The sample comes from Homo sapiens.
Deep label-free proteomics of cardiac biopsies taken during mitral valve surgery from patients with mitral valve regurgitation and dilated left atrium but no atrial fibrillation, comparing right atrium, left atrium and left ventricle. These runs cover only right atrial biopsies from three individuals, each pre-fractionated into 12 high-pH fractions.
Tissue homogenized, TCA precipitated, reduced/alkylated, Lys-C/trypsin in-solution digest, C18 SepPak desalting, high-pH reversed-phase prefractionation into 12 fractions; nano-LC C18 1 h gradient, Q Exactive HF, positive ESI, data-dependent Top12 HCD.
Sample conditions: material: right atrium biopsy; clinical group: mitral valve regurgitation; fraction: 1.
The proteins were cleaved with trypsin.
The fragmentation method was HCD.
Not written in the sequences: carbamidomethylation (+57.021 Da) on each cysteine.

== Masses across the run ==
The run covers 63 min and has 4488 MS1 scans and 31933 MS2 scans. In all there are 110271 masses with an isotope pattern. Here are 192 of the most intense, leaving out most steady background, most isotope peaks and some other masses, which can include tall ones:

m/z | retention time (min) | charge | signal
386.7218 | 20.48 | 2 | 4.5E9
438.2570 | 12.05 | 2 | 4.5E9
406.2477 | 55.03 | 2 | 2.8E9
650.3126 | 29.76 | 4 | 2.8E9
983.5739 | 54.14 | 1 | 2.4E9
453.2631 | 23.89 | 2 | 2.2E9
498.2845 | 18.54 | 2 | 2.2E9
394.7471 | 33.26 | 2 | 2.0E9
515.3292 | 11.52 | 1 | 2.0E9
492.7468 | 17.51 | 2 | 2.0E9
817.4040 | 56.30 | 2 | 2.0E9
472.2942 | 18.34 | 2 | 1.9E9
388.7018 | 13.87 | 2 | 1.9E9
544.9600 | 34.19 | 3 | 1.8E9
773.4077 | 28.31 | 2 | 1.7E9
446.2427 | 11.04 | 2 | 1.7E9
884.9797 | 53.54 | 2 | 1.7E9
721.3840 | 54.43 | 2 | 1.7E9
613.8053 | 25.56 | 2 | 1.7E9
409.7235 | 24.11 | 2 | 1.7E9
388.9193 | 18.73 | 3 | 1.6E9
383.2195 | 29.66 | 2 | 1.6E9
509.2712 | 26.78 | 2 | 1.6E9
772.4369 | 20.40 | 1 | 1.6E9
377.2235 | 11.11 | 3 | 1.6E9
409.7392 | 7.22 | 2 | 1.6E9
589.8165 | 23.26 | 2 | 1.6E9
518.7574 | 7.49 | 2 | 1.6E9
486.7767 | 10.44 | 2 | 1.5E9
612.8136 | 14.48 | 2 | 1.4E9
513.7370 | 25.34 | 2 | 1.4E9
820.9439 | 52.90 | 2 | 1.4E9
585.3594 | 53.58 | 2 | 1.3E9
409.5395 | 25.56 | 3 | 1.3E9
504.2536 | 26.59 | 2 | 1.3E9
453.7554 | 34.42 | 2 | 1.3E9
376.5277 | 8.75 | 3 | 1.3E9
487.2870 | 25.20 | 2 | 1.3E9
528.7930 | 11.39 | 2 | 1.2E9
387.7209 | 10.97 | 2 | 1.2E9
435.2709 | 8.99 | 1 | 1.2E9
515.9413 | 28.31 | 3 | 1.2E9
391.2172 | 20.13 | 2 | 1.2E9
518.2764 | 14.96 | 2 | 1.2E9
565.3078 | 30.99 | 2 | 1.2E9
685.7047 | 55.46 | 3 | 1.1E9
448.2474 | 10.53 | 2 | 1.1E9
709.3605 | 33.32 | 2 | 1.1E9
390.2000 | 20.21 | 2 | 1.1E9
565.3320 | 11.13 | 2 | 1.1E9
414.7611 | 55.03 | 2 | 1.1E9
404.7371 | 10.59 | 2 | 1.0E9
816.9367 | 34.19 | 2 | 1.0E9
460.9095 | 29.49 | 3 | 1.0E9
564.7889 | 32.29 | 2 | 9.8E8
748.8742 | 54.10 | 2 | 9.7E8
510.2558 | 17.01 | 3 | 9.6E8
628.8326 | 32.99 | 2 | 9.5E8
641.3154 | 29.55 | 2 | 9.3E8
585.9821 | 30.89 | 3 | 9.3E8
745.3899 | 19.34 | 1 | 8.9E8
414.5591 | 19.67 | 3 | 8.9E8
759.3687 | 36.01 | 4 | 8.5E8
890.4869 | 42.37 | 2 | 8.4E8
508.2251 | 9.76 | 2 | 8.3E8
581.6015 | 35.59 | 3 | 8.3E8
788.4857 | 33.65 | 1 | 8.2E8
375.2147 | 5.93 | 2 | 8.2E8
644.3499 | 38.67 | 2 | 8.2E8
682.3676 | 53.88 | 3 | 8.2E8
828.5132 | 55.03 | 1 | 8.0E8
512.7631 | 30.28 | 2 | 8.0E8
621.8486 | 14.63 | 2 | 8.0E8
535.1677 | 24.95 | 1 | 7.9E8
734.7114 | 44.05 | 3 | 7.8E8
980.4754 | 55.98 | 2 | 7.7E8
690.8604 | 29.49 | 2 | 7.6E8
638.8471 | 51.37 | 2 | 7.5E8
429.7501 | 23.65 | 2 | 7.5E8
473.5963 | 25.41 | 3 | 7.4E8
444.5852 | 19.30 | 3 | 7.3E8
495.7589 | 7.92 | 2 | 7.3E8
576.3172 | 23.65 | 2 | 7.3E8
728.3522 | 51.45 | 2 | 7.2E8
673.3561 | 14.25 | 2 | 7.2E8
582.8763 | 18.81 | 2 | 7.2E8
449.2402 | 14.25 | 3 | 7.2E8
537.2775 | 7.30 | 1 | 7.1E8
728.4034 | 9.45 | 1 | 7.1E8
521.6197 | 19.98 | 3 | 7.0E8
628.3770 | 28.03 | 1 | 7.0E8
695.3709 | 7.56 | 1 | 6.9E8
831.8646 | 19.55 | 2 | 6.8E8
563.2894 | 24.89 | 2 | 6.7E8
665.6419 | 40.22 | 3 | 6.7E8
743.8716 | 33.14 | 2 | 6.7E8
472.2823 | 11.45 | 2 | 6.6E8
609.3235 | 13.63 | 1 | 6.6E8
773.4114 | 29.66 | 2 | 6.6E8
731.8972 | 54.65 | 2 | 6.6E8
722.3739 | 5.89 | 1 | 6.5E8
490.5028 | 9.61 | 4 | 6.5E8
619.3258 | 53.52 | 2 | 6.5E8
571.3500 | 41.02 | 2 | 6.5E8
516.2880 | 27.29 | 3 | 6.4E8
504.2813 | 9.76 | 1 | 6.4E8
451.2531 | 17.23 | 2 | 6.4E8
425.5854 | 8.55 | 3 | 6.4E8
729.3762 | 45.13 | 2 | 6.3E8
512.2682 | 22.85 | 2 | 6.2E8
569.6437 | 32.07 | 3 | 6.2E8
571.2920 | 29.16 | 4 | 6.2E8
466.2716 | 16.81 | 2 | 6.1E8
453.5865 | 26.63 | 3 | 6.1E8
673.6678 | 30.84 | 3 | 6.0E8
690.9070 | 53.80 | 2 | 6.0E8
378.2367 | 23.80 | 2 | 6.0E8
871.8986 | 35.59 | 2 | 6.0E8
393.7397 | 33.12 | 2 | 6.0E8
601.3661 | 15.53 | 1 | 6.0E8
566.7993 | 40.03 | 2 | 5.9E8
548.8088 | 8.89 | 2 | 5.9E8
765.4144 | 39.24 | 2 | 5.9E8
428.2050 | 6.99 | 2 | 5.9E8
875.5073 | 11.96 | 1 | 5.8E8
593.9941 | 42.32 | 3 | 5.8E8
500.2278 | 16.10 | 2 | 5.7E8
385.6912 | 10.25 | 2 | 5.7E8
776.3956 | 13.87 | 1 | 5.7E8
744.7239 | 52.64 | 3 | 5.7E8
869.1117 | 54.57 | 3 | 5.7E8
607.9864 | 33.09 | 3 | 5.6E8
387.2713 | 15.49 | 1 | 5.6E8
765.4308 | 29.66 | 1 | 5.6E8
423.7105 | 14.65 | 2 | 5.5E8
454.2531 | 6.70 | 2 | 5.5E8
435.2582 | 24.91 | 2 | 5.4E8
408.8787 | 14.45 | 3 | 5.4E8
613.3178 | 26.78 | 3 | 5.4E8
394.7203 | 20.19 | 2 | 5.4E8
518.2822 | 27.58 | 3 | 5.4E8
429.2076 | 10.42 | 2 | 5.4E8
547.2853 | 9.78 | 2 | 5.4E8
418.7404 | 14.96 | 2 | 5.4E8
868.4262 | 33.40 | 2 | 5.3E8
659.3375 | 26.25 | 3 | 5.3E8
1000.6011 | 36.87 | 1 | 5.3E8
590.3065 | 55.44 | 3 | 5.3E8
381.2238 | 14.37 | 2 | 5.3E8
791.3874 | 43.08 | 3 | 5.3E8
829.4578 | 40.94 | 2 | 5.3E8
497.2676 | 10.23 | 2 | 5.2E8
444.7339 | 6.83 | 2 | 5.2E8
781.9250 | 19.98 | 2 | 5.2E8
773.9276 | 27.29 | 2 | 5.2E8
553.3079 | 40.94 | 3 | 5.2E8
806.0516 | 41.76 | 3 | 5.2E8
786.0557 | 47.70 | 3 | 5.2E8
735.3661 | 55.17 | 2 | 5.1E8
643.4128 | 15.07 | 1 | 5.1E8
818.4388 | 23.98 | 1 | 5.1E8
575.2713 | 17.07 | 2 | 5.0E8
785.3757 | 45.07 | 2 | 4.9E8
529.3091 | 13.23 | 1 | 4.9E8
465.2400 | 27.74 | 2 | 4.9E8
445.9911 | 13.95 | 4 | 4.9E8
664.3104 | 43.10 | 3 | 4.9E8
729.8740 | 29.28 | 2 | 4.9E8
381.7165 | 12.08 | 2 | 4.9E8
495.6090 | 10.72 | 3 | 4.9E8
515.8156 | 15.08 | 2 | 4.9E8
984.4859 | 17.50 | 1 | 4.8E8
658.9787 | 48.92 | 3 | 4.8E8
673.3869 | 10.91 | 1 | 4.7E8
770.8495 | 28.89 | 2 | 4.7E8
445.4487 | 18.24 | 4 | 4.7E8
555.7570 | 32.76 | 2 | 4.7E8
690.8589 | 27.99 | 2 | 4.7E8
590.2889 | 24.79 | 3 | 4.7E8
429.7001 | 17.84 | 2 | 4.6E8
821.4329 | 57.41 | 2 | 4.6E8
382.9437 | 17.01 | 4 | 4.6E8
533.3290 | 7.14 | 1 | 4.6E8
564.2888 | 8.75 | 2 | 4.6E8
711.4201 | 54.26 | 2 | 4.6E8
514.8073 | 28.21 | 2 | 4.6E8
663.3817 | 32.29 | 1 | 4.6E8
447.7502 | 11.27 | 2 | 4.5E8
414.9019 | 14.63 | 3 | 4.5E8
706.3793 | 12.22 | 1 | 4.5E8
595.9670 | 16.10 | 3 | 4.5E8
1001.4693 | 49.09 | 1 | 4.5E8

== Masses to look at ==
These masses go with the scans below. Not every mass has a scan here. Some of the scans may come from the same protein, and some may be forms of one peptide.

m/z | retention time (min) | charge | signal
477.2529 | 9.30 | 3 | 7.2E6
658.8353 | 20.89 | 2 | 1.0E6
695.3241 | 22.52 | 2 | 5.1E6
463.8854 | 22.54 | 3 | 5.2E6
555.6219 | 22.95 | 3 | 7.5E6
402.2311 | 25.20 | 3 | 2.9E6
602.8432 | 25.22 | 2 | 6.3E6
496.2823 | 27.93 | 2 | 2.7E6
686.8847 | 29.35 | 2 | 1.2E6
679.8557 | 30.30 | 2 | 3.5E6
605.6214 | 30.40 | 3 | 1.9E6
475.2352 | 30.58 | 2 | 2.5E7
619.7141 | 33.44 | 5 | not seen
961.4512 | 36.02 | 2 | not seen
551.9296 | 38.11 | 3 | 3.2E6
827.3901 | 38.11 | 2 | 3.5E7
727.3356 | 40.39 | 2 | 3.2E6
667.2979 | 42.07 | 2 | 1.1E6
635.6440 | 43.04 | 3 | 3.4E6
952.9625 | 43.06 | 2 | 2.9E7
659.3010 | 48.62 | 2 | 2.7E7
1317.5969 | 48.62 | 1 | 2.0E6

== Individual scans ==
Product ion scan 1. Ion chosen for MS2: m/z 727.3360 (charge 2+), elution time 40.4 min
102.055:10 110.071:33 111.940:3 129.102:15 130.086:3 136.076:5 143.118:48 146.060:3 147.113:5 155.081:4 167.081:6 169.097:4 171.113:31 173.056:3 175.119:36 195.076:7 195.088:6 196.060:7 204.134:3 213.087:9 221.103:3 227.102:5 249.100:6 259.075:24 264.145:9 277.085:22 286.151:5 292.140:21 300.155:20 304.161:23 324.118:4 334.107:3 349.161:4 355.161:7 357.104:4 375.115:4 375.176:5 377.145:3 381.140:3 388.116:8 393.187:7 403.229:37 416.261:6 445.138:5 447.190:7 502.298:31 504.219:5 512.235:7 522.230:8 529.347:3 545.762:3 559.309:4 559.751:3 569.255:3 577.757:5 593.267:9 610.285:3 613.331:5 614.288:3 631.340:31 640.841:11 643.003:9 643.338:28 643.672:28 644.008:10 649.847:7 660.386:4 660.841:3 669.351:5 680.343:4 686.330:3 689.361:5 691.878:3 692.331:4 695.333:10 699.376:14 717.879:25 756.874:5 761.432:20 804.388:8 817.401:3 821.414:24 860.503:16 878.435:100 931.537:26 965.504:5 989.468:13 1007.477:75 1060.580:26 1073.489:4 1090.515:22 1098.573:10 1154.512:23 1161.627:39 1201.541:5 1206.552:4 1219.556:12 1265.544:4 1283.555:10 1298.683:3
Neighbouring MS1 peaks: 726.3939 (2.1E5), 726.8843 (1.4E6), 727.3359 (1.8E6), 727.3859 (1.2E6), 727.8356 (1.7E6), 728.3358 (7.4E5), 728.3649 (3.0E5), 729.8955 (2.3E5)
Explained peaks: {"102.06": "immonium E", "143.12": "a2", "171.11": "b2", "175.12": "y1", "259.08": "int(EM(+15.99)-H2O)", "277.09": "int(EM(+15.99))", "286.15": "y2-H2O", "300.16": "b3", "304.16": "y2", "334.11": "int(M(+15.99)EG)", "377.15": "int(EGW(+3.99))", "403.23": "y3", "447.19": "b4", "502.30": "y4", "512.24": "b5-CH4SO", "545.76": "y9-CH4SO++", "569.26": "b6-CH4SO", "577.76": "y9++", "613.33": "y5-H2O", "631.34": "y5", "695.33": "parent-CH4SO++", "804.39": "y6-NH3", "821.41": "y6", "878.44": "y7", "989.47": "y8-H2O", "1007.48": "y8", "1090.52": "y9-CH4SO", "1154.51": "y9", "1219.56": "y10-CH4SO", "1265.54": "y10-H2O", "1283.56": "y10"}
Proposed peptides:
1) GLEM(+15.99)EGW(+3.99)EVVER | 90%
Protein: DnaJ homolog subfamily C member 11 (DNAJC11, Q9NVH1)

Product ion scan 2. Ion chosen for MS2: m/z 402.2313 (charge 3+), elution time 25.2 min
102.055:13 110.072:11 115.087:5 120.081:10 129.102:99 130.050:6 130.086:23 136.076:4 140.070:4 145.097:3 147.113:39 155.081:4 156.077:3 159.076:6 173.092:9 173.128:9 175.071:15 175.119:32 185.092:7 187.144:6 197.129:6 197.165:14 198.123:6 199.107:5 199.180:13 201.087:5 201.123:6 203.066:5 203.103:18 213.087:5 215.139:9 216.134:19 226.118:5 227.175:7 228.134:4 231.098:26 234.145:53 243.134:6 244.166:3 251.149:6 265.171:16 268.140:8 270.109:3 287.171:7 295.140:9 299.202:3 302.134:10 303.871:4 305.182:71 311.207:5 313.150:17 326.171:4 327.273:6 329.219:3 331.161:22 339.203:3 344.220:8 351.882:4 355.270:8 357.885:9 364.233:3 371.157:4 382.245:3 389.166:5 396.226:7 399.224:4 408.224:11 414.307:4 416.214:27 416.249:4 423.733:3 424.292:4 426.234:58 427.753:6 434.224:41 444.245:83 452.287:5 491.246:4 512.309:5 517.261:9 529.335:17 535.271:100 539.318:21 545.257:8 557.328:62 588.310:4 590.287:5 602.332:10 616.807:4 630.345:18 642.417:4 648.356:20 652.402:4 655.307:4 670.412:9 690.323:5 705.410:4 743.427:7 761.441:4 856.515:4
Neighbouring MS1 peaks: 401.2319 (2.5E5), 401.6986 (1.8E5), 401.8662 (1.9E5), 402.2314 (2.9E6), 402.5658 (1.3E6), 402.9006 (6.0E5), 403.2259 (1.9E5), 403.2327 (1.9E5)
Explained peaks: {"102.06": "immonium E", "129.10": "y1-H2O", "130.09": "y1-NH3", "147.11": "y1", "159.08": "int(AS)", "173.09": "int(EA-CO)", "175.07": "a2", "187.14": "int(LT-CO)", "197.13": "int(LT-H2O)", "199.18": "int(LI-CO)", "201.09": "int(EA)", "203.07": "b2", "203.10": "int(TE-CO)", "213.09": "int(TE-H2O)", "215.14": "int(LT)", "216.13": "y2-H2O", "227.18": "int(LI)", "231.10": "int(TE)", "234.15": "y2", "268.14": "y5++", "287.17": "y3-H2O", "302.13": "int(TEA)", "305.18": "y3", "311.21": "int(SKL-H2O)", "313.15": "b3-H2O", "329.22": "int(SKL)", "331.16": "b3", "355.27": "int(KLI)", "389.17": "int(TEAS)", "396.23": "parent-H2O+++", "416.21": "y4-H2O", "416.25": "a4", "426.23": "b4-H2O", "434.22": "y4", "444.25": "b4", "517.26": "y5-H2O", "529.34": "a5", "535.27": "y5", "539.32": "b5-H2O", "557.33": "b5", "630.35": "y6-H2O", "642.42": "a6", "648.36": "y6", "652.40": "b6-H2O", "670.41": "b6", "743.43": "y7-H2O", "761.44": "y7", "856.52": "y8-H2O"}
Proposed peptides:
1) DSKLILTEASK | 99%
Protein: DnaJ homolog subfamily C member 11 (DNAJC11, Q9NVH1)

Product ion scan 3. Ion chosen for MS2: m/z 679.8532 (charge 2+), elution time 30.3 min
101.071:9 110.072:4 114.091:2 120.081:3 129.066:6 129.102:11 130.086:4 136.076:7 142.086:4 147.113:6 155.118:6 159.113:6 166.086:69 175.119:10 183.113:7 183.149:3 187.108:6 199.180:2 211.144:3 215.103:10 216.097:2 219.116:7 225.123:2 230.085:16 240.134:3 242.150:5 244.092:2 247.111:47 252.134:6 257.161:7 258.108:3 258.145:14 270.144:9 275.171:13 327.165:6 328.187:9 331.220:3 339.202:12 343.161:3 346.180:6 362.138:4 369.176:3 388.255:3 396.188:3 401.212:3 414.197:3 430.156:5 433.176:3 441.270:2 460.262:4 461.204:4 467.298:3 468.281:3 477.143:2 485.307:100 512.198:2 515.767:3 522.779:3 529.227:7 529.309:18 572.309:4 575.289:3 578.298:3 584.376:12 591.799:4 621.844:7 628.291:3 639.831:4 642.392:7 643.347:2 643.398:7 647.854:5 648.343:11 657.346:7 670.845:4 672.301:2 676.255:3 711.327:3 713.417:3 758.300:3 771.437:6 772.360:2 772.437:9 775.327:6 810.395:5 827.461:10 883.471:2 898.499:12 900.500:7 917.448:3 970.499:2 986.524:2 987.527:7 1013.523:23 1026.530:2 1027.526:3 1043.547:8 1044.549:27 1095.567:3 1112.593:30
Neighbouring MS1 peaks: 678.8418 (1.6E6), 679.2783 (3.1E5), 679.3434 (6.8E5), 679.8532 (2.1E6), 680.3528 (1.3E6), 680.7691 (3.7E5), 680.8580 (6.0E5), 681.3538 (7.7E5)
Explained peaks: {"101.07": "immonium Q", "129.10": "y1-H2O", "130.09": "y1-NH3", "147.11": "y1", "183.11": "b2-CH4SO", "219.12": "a2", "247.11": "b2", "257.16": "y2-H2O", "258.15": "y2-NH3", "275.17": "y2", "339.20": "int(PIQ)", "343.16": "int(NEV)", "346.18": "b3", "362.14": "int(M(+15.99)VD)", "388.26": "y3", "414.20": "int(ANEV)", "430.16": "int(DANE)", "433.18": "int(M(+15.99)VDA)", "461.20": "b4", "467.30": "y4-H2O", "468.28": "y4-NH3", "485.31": "y4", "584.38": "y5", "647.85": "parent-CH4SO++", "670.85": "parent-H2O++", "711.33": "b7-CH4SO", "713.42": "y6", "758.30": "b7-NH3", "775.33": "b7", "810.40": "b8-CH4SO", "827.46": "y7", "898.50": "y8", "1013.52": "y9", "1095.57": "y10-NH3", "1112.59": "y10"}
Proposed peptides:
1) VM(+15.99)VDANEVPIQK | 99%
Protein: Glycine amidinotransferase, mitochondrial (GATM, P50440)

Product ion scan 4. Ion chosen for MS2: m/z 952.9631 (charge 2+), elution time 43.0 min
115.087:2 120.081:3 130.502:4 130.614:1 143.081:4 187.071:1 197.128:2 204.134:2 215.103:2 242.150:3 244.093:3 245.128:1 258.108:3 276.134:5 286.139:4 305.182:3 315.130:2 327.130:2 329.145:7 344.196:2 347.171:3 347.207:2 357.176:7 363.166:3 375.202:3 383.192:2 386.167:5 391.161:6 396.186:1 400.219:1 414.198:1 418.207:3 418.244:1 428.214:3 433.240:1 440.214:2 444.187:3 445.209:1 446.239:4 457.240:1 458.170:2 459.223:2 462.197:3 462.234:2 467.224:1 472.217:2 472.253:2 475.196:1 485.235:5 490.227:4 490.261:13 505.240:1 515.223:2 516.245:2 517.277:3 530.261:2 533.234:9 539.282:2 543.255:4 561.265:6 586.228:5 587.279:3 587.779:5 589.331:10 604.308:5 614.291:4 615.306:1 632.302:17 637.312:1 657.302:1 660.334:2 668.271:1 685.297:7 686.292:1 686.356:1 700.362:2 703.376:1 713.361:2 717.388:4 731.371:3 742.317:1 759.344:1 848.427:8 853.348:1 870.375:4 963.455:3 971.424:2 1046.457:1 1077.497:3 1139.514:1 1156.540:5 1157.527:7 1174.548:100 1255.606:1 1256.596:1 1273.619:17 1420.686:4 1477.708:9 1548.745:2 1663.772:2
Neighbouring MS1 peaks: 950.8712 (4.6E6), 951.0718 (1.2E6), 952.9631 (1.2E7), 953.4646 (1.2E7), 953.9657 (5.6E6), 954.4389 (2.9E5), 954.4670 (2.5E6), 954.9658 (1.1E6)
Explained peaks: {"115.09": "a2", "120.08": "immonium F", "143.08": "b2", "187.07": "int(DA)", "197.13": "int(VP)", "204.13": "y2", "215.10": "int(VD)", "242.15": "b3", "244.09": "int(DAG)", "276.13": "int(AGF)", "286.14": "int(AVD)", "305.18": "y3", "327.13": "int(PND)", "344.20": "int(FVP)", "357.18": "b4", "375.20": "int(AGFV)", "391.16": "int(DAGF)", "400.22": "a5", "428.21": "b5", "433.24": "y4", "457.24": "a6", "458.17": "int(PNDM)", "467.22": "b6-H2O", "472.25": "y5-H2O", "485.24": "b6", "490.26": "y5", "586.23": "int(PNDMQ)", "587.78": "y11++", "589.33": "y6", "604.31": "a7", "614.29": "b7-H2O", "632.30": "b7", "637.31": "y12++", "685.30": "int(PNDMQV)", "700.36": "y7-NH3", "703.38": "a8", "713.36": "b8-H2O", "717.39": "y7", "731.37": "b8", "848.43": "y8", "963.46": "y9", "1077.50": "y10", "1156.54": "y11-H2O", "1157.53": "y11-NH3", "1174.55": "y11", "1255.61": "y12-H2O", "1256.60": "y12-NH3", "1273.62": "y12", "1420.69": "y13", "1477.71": "y14", "1548.75": "y15", "1663.77": "y16"}
Proposed peptides:
1) AAVDAGFVPNDMQVGQTGK | 99%
Protein: Electron transfer flavoprotein subunit alpha, mitochondrial (ETFA, P13804)

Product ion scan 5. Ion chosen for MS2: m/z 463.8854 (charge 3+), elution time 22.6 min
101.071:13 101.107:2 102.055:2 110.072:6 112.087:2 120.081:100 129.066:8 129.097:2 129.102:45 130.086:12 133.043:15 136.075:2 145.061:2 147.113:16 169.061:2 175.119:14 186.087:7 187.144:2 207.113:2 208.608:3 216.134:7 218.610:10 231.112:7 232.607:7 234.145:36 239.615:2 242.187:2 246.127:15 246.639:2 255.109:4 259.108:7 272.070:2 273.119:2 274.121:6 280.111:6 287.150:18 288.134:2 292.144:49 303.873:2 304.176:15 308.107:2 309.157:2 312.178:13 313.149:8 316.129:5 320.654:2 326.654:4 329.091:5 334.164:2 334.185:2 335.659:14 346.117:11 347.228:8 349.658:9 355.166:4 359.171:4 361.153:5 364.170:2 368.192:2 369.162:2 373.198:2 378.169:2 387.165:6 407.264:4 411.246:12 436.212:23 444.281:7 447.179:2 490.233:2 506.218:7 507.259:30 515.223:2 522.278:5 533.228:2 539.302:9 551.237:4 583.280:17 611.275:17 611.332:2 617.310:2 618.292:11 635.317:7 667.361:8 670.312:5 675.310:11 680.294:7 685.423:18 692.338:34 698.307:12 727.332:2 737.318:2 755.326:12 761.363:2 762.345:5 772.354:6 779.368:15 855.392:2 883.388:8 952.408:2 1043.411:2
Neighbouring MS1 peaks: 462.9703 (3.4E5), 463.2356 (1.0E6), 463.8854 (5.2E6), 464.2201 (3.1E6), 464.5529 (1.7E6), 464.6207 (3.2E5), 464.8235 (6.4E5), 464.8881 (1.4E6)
Explained peaks: {"101.07": "immonium Q", "101.11": "immonium K", "112.09": "immonium R-NH3", "120.08": "immonium F", "129.10": "y1-H2O", "130.09": "y1-NH3", "133.04": "immonium C(cam)", "145.06": "int(SG)", "147.11": "y1", "186.09": "int(GQ)", "216.13": "y2-H2O", "232.61": "b3++", "234.15": "y2", "246.13": "int(CI-CO)", "255.11": "int(SGQ-H2O)", "273.12": "int(SGQ)", "274.12": "int(CI)", "280.11": "int(CF-CO)", "287.15": "b2-NH3", "304.18": "b2", "308.11": "int(CF)", "309.16": "y5-H2O++", "346.12": "int(GQC)", "347.23": "y3", "349.66": "b5++", "361.15": "int(CIS)", "369.16": "b6-H2O++", "378.17": "b6++", "436.21": "a3", "447.18": "b3-NH3", "490.23": "y4-NH3", "507.26": "y4", "551.24": "int(RCFS)", "583.28": "a4", "611.28": "b4", "617.31": "y5-H2O", "618.29": "y5-NH3", "635.32": "y5", "670.31": "a5", "675.31": "y6-NH3", "680.29": "b5-H2O", "692.34": "y6", "698.31": "b5", "727.33": "a6", "737.32": "b6-H2O", "755.33": "b6", "761.36": "y7-H2O", "762.35": "y7-NH3", "779.37": "y7", "855.39": "a7", "883.39": "b7", "1043.41": "b8"}
Proposed peptides:
1) FRCFSGQCISK | 99%
Protein: Complement component C7 (C7, P10643)

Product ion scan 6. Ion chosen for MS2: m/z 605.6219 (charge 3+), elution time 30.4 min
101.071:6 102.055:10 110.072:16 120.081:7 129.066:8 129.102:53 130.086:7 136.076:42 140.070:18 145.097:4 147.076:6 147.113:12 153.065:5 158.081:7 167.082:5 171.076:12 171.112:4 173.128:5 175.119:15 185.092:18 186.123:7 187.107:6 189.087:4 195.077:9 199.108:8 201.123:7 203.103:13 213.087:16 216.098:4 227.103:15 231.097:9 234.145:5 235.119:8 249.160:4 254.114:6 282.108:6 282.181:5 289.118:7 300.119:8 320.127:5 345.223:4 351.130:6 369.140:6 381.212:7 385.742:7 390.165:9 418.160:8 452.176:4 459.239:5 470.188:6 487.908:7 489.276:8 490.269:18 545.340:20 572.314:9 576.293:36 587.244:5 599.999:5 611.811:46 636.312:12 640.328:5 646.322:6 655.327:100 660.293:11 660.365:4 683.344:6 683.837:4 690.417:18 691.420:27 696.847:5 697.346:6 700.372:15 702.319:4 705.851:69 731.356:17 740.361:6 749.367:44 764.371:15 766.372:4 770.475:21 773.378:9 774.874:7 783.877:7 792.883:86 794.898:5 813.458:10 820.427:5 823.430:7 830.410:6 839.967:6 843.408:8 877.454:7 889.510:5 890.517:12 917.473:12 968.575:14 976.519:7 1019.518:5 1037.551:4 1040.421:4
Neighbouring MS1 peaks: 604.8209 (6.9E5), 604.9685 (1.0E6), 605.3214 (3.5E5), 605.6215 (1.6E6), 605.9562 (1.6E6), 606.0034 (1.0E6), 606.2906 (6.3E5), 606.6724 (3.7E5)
Explained peaks: {"101.07": "int(AG-CO)", "102.06": "a1", "129.07": "int(AG)", "136.08": "immonium Y", "171.08": "int(TS-H2O)", "171.11": "int(LG)", "173.13": "int(SL-CO)", "175.12": "y1", "189.09": "int(TS)", "201.12": "int(SL)", "203.10": "a2", "213.09": "b2-H2O", "216.10": "int(SAG)", "231.10": "b2", "300.12": "b3-H2O", "345.22": "y3", "490.27": "y8++", "545.34": "y5", "576.29": "y10++", "611.81": "y11++", "646.32": "y12-H2O++", "655.33": "y12++", "660.37": "y6", "696.85": "y13-H2O++", "697.35": "y13-H2O++ iso1", "705.85": "y13++", "740.36": "y14-H2O++", "749.37": "y14++", "783.88": "y15-H2O++", "792.88": "y15++", "823.43": "y7", "843.41": "y16++"}
Proposed peptides:
1) ETSSTSAGDRYDSLLGR | 99%
Protein: Protein phosphatase 1 regulatory subunit 12A (PPP1R12A, O14974)

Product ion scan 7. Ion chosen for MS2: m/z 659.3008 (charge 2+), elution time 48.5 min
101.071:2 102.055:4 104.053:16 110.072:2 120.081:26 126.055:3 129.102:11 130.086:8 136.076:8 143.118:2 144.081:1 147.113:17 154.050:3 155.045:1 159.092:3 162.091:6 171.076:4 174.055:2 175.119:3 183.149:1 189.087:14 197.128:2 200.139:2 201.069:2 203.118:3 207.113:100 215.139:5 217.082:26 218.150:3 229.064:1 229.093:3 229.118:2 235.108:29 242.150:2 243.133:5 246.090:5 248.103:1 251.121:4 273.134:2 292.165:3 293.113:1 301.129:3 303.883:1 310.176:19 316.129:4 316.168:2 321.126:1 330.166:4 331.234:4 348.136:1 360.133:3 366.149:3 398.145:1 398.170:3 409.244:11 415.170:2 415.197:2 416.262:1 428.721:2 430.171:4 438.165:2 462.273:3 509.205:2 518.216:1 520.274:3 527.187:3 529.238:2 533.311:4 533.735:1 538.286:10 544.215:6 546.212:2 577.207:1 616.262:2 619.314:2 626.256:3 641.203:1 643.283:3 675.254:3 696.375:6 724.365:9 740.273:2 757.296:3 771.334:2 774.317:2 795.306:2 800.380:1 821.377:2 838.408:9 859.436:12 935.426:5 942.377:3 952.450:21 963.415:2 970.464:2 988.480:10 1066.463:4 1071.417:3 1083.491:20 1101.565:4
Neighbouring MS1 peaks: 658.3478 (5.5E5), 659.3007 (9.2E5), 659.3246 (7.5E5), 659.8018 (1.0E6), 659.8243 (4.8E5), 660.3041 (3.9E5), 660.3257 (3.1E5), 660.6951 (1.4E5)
Explained peaks: {"102.06": "immonium E", "104.05": "immonium M", "120.08": "immonium F", "129.10": "y1-H2O", "130.09": "y1-NH3", "136.08": "immonium Y", "147.11": "y1", "159.09": "immonium W", "207.11": "a2", "229.09": "int(NN)", "229.12": "int(EV)", "235.11": "b2", "246.09": "int(MN)", "273.13": "int(NW-CO)", "292.17": "y2-H2O", "301.13": "int(NW)", "310.18": "y2", "316.13": "int(WE)", "348.14": "b3-H2O", "360.13": "int(MNN)", "366.15": "b3", "409.24": "y3", "415.17": "int(NNW)", "415.20": "int(WEV)", "430.17": "int(NWE)", "520.27": "y4-H2O", "529.24": "int(NWEV)", "533.74": "y8-NH3++", "538.29": "y4", "544.22": "int(NNWE)", "546.21": "int(MNNW)", "577.21": "b5-NH3", "724.37": "y5", "821.38": "y6-NH3", "838.41": "y6", "935.43": "y7-NH3", "952.45": "y7", "1066.46": "y8-NH3", "1083.49": "y8"}
Proposed peptides:
1) SFMNNWEVYK | 99%
Protein: ATP-dependent 6-phosphofructokinase, muscle type (PFKM, P08237)

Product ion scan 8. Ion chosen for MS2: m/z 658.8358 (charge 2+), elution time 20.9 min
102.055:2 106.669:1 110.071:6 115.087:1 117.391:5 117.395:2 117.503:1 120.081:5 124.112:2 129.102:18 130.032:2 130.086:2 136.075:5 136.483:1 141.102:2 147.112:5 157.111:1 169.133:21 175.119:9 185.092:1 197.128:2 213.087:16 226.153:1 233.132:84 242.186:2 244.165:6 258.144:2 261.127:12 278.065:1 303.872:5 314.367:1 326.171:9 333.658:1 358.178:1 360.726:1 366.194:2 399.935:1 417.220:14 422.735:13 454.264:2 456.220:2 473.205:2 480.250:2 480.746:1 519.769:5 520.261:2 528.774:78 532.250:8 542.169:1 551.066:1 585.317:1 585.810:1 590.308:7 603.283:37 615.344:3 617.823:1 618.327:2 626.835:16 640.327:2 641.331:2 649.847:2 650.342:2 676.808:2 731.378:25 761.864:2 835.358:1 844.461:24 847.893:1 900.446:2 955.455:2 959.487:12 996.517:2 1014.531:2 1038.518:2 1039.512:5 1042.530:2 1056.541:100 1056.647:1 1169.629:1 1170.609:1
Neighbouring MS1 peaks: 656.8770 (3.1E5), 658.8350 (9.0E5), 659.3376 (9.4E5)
Explained peaks: {"175.12": "y1", "185.09": "int(PD-CO)", "197.13": "b2-CH4SO", "213.09": "int(PD)", "233.13": "a2", "242.19": "int(LK)", "261.13": "b2", "326.17": "int(LPD)", "358.18": "b3", "366.19": "y6++", "417.22": "y3", "422.74": "y7++", "454.26": "int(PDLK)", "473.21": "b4", "480.25": "y8++", "519.77": "y9-H2O++", "520.26": "y9-NH3++", "528.77": "y9++", "532.25": "y4", "585.32": "y10++", "603.28": "y5", "626.84": "parent-CH4SO++", "640.33": "int(PDLKAD)", "731.38": "y6", "844.46": "y7", "900.45": "b8", "959.49": "y8", "1038.52": "y9-H2O", "1039.51": "y9-NH3", "1056.54": "y9", "1169.63": "y10"}
Proposed peptides:
1) M(+15.99)LPDLKADNQR | 99%
Protein: Protein phosphatase 1 regulatory subunit 12A (PPP1R12A, O14974)

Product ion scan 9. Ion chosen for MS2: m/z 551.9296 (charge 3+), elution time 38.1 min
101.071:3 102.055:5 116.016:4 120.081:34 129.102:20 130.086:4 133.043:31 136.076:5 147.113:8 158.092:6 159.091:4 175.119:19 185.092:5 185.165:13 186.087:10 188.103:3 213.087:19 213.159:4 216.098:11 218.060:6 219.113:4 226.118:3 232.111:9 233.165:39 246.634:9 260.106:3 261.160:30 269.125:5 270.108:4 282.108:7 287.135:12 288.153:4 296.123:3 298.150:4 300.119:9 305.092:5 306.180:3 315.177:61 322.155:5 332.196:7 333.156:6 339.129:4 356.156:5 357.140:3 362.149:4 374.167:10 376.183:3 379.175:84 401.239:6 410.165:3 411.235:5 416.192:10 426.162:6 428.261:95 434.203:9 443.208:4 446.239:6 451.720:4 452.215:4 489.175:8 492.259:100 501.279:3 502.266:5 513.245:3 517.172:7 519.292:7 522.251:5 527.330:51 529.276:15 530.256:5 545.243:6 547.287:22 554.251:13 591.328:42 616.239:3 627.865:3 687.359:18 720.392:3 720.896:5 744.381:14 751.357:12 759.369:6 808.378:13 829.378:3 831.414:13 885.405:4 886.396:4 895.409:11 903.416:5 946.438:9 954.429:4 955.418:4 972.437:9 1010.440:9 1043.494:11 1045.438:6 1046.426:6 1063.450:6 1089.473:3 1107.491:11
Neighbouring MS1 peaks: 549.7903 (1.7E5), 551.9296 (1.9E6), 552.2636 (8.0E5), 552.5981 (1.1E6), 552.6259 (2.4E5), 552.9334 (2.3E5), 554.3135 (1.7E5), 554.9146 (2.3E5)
Explained peaks: {"120.08": "immonium F", "133.04": "immonium C(cam)", "158.09": "y1-NH3", "175.12": "y1", "185.09": "int(PD-CO)", "185.17": "int(VL-CO)", "186.09": "int(AN)", "188.10": "int(NT-CO)", "213.09": "int(PD)", "213.16": "int(VL)", "216.10": "int(NT)", "218.06": "int(GC)", "219.11": "int(FA)", "232.11": "int(CV-CO)", "233.17": "a2", "246.63": "y4++", "260.11": "int(CV)", "261.16": "b2", "269.13": "int(ANT-H2O)", "282.11": "int(PDS-H2O)", "287.14": "int(ANT)", "300.12": "int(PDS)", "305.09": "int(SGC)", "315.18": "y3-CH4SO", "322.16": "y2", "332.20": "b3", "333.16": "int(FAN)", "357.14": "int(PDSG)", "362.15": "y3-NH3", "376.18": "y6++", "379.18": "y3", "428.26": "y4-CH4SO", "434.20": "int(FANT)", "446.24": "b4", "492.26": "y4", "517.17": "int(PDSGC)", "519.29": "a5", "522.25": "y10-CH4SO++", "527.33": "y5-CH4SO", "529.28": "b5-H2O", "530.26": "b5-NH3", "545.24": "y10-H2O++", "547.29": "b5", "554.25": "y10++", "591.33": "y5", "616.24": "int(PDSGCV)", "687.36": "y6-CH4SO", "744.38": "y7-CH4SO", "751.36": "y6", "759.37": "b7", "808.38": "y7", "829.38": "b8-NH3", "831.41": "y8-CH4SO", "885.41": "b9-H2O", "886.40": "b9-NH3", "895.41": "y8", "903.42": "b9", "946.44": "y9-CH4SO", "1010.44": "y9", "1043.49": "y10-CH4SO", "1045.44": "b10-H2O", "1046.43": "b10-NH3", "1063.45": "b10", "1089.47": "y10-H2O", "1107.49": "y10"}
Proposed peptides:
1) IFANTPDSGCVLGM(+15.99)R | 99%
Protein: ATP-dependent 6-phosphofructokinase, muscle type (PFKM, P08237)

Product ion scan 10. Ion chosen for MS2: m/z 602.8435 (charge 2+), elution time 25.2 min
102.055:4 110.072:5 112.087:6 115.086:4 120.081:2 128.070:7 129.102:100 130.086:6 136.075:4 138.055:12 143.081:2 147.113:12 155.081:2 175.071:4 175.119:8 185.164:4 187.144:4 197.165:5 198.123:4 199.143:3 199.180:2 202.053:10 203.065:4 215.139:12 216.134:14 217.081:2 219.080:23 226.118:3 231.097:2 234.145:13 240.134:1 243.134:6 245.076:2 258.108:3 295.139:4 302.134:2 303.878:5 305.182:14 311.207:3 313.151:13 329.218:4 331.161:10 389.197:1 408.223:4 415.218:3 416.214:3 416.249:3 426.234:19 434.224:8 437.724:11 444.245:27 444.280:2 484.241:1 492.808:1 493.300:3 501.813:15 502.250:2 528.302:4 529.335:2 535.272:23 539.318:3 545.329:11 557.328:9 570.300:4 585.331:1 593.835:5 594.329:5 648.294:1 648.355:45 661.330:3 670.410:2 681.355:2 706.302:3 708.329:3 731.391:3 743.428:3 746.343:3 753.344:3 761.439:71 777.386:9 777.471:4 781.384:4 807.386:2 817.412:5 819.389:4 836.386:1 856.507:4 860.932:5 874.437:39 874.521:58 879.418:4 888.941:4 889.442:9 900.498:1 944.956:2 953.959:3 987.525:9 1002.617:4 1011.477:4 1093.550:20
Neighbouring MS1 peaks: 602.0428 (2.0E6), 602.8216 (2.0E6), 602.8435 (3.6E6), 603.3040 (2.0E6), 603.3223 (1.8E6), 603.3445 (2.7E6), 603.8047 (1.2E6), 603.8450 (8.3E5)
Same neutral mass as scan 2, in a different charge state and at about the same time. The peaks in common include that scan's b6, y1, y2, y3, y4, y5, y6 and y7.
Explained peaks: {"102.06": "immonium E", "129.10": "y1-H2O", "130.09": "y1-NH3", "147.11": "y1", "175.07": "a2", "187.14": "int(LT-CO)", "203.07": "b2", "215.14": "int(LT)", "216.13": "y2-H2O", "231.10": "int(TE)", "234.15": "y2", "302.13": "int(TEA)", "305.18": "y3", "311.21": "int(SKL-H2O)", "313.15": "b3-H2O", "329.22": "int(SKL)", "331.16": "b3", "415.22": "int(LTEA)", "416.21": "y4-H2O", "416.25": "a4", "426.23": "b4-H2O", "434.22": "y4", "444.25": "b4", "492.81": "y9-H2O++", "493.30": "y9-NH3++", "501.81": "y9++", "529.34": "a5", "535.27": "y5", "539.32": "b5-H2O", "545.33": "y10++", "557.33": "b5", "593.84": "parent-H2O++", "594.33": "parent-NH3++", "648.36": "y6", "670.41": "b6", "743.43": "y7-H2O", "761.44": "y7", "856.51": "y8-H2O", "874.52": "y8", "900.50": "b8", "1002.62": "y9"}
Proposed peptides:
1) DSKLILTEASK | 99%
Protein: DnaJ homolog subfamily C member 11 (DNAJC11, Q9NVH1)

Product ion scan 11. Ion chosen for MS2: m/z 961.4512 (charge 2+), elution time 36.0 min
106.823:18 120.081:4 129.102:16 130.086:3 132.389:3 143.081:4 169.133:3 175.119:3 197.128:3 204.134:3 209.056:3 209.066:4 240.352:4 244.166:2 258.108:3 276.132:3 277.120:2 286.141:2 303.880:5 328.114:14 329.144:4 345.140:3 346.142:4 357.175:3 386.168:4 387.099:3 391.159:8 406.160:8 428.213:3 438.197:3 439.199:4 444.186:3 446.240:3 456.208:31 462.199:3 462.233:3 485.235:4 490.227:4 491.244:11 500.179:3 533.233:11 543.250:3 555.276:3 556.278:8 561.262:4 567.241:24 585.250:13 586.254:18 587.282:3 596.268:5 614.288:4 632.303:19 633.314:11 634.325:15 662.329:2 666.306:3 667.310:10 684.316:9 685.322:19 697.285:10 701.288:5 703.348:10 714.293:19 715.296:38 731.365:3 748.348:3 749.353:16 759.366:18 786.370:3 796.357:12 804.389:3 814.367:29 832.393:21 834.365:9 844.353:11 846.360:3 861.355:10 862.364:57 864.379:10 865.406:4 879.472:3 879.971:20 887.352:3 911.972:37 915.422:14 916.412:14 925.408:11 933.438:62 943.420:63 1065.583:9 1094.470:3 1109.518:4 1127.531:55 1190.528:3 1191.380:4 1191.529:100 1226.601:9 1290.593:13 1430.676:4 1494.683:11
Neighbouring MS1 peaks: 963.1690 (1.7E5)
Relative to scan 4, this peptide measures about 16.98 Da heavier. The peaks in common include that scan's b2, b4, b5, b6, b7, b8 and y2. Moved by the same mass, divided by the ion's charge: scan 4's y8 to 865.41, y10 to 1094.47, y11 to 1191.53, y11++ to 596.27, y12 to 1290.59.
Explained peaks: {"120.08": "immonium F", "129.10": "y1-H2O", "130.09": "y1-NH3", "143.08": "b2", "204.13": "y2", "357.18": "b4", "428.21": "b5", "485.24": "b6", "491.24": "y5", "596.27": "y11++", "614.29": "b7-H2O", "632.30": "b7", "731.37": "b8", "865.41": "y8", "1094.47": "y10", "1127.53": "y11-CH4SO", "1191.53": "y11", "1226.60": "y12-CH4SO", "1290.59": "y12", "1494.68": "y14"}
Proposed peptides:
1) AAVDAGFVPNDM(+15.99)QVGQ(+0.98)TGK | 90%
Protein: Electron transfer flavoprotein subunit alpha, mitochondrial (ETFA, P13804)

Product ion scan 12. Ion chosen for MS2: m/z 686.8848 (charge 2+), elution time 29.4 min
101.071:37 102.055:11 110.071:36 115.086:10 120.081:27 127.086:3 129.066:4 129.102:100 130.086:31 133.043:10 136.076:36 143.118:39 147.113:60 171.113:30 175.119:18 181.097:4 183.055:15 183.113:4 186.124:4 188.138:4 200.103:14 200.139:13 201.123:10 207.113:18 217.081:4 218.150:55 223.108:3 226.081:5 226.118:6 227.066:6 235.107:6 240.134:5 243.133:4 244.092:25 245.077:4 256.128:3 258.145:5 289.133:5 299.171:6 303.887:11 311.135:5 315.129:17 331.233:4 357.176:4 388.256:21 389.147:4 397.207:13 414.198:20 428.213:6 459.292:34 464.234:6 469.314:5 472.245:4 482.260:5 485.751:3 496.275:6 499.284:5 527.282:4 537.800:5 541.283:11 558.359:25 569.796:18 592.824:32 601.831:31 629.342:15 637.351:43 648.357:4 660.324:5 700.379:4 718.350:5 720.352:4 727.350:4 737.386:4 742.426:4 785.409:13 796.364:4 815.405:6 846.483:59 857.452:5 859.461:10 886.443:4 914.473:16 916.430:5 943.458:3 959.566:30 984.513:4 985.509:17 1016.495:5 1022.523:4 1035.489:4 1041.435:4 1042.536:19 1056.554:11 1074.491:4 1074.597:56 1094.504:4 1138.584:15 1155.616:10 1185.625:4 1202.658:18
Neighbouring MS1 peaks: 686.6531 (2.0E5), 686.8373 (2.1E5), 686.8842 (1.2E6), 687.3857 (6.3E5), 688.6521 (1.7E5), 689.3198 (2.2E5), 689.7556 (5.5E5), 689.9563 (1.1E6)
Explained peaks: {"101.07": "immonium Q", "129.07": "int(AG)", "129.10": "y1-H2O", "130.09": "y1-NH3", "133.04": "immonium C(cam)", "143.12": "a2", "147.11": "y1", "171.11": "b2", "200.10": "int(AQ)", "200.14": "y2-H2O", "201.12": "y2-NH3", "218.15": "y2", "244.09": "int(QD)", "289.13": "int(CK)", "299.17": "b3", "315.13": "int(AQD)", "331.23": "y3", "357.18": "int(QDL)", "388.26": "y4", "389.15": "int(DLC)", "414.20": "b4", "428.21": "int(AQDL)", "459.29": "y5", "499.28": "a5", "527.28": "b5", "537.80": "y10++", "558.36": "y6", "569.80": "b11-NH3++", "592.82": "y11-H2O++", "601.83": "y11++", "637.35": "y12++", "815.41": "b7", "846.48": "y8", "914.47": "b8", "959.57": "y9", "985.51": "b9", "1042.54": "b10", "1074.60": "y10", "1138.58": "b11-NH3", "1155.62": "b11", "1185.63": "y11-NH3", "1202.66": "y11"}
Proposed peptides:
1) VAQDLCKVAGIAK | 99%
Protein: Electron transfer flavoprotein subunit alpha, mitochondrial (ETFA, P13804)

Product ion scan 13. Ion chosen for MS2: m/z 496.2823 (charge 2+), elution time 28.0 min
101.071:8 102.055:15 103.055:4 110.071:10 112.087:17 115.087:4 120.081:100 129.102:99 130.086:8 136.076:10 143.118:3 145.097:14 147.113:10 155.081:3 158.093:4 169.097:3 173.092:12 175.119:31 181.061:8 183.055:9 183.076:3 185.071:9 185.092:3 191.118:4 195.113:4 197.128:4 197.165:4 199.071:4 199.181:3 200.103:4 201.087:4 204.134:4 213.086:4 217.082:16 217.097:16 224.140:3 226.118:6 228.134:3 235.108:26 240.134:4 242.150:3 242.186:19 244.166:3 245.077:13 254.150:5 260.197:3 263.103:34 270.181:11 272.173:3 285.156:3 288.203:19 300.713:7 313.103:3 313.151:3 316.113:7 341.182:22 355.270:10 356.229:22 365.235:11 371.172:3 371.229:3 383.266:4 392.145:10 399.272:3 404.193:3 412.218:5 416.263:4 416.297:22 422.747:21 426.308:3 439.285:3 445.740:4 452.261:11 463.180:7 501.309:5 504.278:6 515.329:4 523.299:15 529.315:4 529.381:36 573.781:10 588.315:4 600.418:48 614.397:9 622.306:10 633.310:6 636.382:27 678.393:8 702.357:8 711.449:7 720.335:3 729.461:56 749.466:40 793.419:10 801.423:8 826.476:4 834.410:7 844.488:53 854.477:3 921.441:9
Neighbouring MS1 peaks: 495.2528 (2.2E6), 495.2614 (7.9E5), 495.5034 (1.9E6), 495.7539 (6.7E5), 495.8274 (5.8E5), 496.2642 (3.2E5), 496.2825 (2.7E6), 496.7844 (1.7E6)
Explained peaks: {"102.06": "immonium E", "112.09": "immonium R-NH3", "120.08": "immonium F", "158.09": "y1-NH3", "173.09": "int(EA-CO)", "175.12": "y1", "183.08": "int(EA-H2O)", "201.09": "int(EA)", "217.08": "int(DE-CO)", "235.11": "a2", "242.19": "int(LK)", "245.08": "int(DE)", "263.10": "b2", "288.20": "y2", "300.71": "y5++", "316.11": "int(DEA)", "355.27": "int(LKL)", "356.23": "y6-H2O++", "365.24": "y6++", "392.15": "b3", "399.27": "y3-NH3", "416.30": "y3", "422.75": "y7++", "426.31": "int(ALKL)", "463.18": "b4", "529.38": "y4", "600.42": "y5", "711.45": "y6-H2O", "729.46": "y6", "826.48": "y7-H2O", "844.49": "y7"}
Proposed peptides:
1) FDEALKLR | 99%
Protein: ATP-dependent 6-phosphofructokinase, muscle type (PFKM, P08237)

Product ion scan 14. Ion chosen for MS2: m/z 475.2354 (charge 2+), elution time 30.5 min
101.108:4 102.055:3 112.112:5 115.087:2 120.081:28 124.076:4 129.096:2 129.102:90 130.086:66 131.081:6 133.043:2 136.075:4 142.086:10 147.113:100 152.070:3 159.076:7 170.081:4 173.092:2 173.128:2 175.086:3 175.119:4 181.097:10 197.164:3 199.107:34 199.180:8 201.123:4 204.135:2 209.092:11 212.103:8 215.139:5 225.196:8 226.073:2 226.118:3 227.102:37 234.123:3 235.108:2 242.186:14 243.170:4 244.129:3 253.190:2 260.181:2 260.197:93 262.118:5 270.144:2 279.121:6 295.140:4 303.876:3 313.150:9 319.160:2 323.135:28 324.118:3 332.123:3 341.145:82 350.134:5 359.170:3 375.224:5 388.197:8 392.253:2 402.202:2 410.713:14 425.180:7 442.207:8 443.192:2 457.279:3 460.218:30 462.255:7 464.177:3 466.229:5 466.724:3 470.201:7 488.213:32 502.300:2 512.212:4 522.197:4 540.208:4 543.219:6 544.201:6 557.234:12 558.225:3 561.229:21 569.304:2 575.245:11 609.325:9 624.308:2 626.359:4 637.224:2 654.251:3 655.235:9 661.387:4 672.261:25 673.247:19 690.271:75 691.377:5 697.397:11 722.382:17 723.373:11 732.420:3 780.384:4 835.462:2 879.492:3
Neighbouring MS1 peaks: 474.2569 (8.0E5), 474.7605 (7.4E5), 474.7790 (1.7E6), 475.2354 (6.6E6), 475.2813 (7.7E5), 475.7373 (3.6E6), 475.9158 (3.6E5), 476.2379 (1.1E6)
Explained peaks: -
Proposed peptides: not identified

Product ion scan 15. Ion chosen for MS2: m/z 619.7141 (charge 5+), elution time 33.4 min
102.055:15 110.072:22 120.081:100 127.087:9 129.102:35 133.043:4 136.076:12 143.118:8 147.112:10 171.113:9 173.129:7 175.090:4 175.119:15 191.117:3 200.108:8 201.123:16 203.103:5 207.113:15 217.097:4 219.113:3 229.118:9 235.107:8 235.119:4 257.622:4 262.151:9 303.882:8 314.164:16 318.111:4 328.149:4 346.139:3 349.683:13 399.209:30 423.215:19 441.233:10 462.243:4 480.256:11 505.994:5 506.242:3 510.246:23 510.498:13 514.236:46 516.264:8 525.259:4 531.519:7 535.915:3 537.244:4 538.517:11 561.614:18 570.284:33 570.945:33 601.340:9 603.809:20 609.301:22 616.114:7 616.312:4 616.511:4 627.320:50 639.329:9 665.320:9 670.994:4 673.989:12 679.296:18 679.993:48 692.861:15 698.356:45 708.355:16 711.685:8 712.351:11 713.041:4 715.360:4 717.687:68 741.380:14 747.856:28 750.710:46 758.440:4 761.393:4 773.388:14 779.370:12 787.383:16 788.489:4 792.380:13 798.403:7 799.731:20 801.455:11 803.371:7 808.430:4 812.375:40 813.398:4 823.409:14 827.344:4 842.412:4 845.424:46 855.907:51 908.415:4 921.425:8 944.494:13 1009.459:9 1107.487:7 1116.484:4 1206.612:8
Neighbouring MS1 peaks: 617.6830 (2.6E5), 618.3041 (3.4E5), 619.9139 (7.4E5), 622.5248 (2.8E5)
Explained peaks: {"102.06": "immonium E", "110.07": "immonium H", "120.08": "immonium F", "133.04": "immonium C(cam)", "175.12": "y1", "191.12": "int(FA-CO)", "200.11": "y3++", "201.12": "int(LD-CO)", "219.11": "int(FA)", "229.12": "int(LD)", "235.12": "int(HP)", "257.62": "y4++", "262.15": "y2", "314.16": "y5++", "328.15": "int(PTE)", "349.68": "y6++", "399.21": "y3", "423.22": "y7++", "441.23": "int(PTEL)", "462.24": "y12+++", "514.24": "y4", "525.26": "b14+++", "570.95": "b15+++", "616.11": "parent-H2O^5", "616.31": "parent-NH3^5", "616.51": "parent-NH3^5 iso1", "627.32": "y5", "679.99": "b18+++", "692.86": "y12++", "698.36": "y6", "717.69": "b19+++", "750.71": "b20+++", "761.39": "y13++", "787.38": "b14++", "799.73": "b21+++", "823.41": "b22+++", "845.42": "y7", "855.91": "b15++", "944.49": "y8"}
Proposed peptides:
1) DRSPGRHGKPECPVHPTELVFALDHSR | 90%
Protein: Collagen alpha-6(VI) chain (COL6A6, A6NMZ7)

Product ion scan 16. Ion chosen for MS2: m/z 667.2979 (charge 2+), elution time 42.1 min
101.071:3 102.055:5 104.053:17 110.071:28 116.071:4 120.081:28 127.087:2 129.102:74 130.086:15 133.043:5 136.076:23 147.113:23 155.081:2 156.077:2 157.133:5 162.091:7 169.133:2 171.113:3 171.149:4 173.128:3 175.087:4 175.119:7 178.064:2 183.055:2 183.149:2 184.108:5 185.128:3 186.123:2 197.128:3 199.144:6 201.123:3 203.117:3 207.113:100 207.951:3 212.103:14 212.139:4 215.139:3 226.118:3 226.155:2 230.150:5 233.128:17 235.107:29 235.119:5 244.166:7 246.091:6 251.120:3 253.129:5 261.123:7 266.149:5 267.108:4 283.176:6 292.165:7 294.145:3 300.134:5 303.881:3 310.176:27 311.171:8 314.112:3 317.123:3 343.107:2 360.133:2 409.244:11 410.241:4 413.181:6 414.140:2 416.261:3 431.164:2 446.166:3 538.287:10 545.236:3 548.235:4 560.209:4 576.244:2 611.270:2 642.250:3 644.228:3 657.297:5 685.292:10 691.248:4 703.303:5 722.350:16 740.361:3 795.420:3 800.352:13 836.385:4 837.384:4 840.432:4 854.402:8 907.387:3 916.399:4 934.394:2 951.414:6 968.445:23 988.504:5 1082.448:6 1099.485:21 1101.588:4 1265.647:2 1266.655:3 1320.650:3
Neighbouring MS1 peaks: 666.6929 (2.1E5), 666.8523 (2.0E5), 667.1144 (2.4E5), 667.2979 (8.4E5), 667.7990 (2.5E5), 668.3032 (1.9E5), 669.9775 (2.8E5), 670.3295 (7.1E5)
Relative to scan 7, the neutral mass is about 15.99 Da heavier. Shared peaks include that scan's b2, y1, y2, y3 and y4. Moved by the same mass: that scan's y5 to 740.36, y6 to 854.40, y7 to 968.45, y8 to 1099.49.
Explained peaks: {"102.06": "immonium E", "104.05": "immonium M", "120.08": "immonium F", "129.10": "y1-H2O", "130.09": "y1-NH3", "136.08": "immonium Y", "147.11": "y1", "207.11": "a2", "235.11": "b2", "246.09": "int(MN)", "292.17": "y2-H2O", "310.18": "y2", "317.12": "int(NW(+15.99))", "360.13": "int(MNN)", "409.24": "y3", "431.16": "int(NNW(+15.99))", "446.17": "int(NW(+15.99)E)", "538.29": "y4", "545.24": "int(NW(+15.99)EV)", "560.21": "int(NNW(+15.99)E)", "722.35": "y5-H2O", "740.36": "y5", "837.38": "y6-NH3", "854.40": "y6", "951.41": "y7-NH3", "968.45": "y7", "1099.49": "y8"}
Proposed peptides:
1) SFMNNW(+15.99)EVYK | 90%
Protein: ATP-dependent 6-phosphofructokinase, muscle type (PFKM, P08237)

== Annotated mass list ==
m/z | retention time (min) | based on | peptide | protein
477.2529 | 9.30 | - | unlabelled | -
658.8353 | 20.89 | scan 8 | M(+15.99)LPDLKADNQR | PPP1R12A
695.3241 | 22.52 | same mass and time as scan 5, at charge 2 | FRCFSGQCISK | C7
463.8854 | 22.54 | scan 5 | FRCFSGQCISK | C7
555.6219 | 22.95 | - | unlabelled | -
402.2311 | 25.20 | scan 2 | DSKLILTEASK | DNAJC11
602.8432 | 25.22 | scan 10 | DSKLILTEASK | DNAJC11
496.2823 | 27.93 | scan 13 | FDEALKLR | PFKM
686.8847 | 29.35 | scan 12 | VAQDLCKVAGIAK | ETFA
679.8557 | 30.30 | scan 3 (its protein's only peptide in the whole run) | VM(+15.99)VDANEVPIQK | GATM (rests on one peptide)
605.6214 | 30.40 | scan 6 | ETSSTSAGDRYDSLLGR | PPP1R12A
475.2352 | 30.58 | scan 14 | unlabelled | -
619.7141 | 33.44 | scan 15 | DRSPGRHGKPECPVHPTELVFALDHSR | COL6A6
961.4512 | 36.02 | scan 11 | AAVDAGFVPNDM(+15.99)QVGQ(+0.98)TGK | ETFA
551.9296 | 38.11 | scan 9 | IFANTPDSGCVLGM(+15.99)R | PFKM
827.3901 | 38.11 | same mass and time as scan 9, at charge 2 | IFANTPDSGCVLGM(+15.99)R | PFKM
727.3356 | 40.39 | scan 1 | GLEM(+15.99)EGW(+3.99)EVVER | DNAJC11
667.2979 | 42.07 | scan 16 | SFMNNW(+15.99)EVYK | PFKM
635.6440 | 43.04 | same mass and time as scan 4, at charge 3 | AAVDAGFVPNDMQVGQTGK | ETFA
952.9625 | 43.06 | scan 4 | AAVDAGFVPNDMQVGQTGK | ETFA
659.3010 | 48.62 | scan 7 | SFMNNWEVYK | PFKM
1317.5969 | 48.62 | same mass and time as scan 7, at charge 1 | SFMNNWEVYK | PFKM

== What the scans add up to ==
- Scans 1, 2 and 10: 2 peptides of DnaJ homolog subfamily C member 11 (DNAJC11, Q9NVH1). These scans cover residues 85-96 and 498-508 of its 559 residues.
- Scans 4, 11 and 12: 2 peptides of Electron transfer flavoprotein subunit alpha, mitochondrial (ETFA, P13804). These scans cover residues 63-75 and 250-268 of its 333 residues.
- Scans 6 and 8: 2 peptides of Protein phosphatase 1 regulatory subunit 12A (PPP1R12A, O14974). These scans cover residues 891-907 and 1003-1013 of its 1030 residues.
- Scans 7, 9, 13 and 16: 3 peptides of ATP-dependent 6-phosphofructokinase, muscle type (PFKM, P08237). These scans cover residues 367-374, 377-386 and 700-714 of its 780 residues.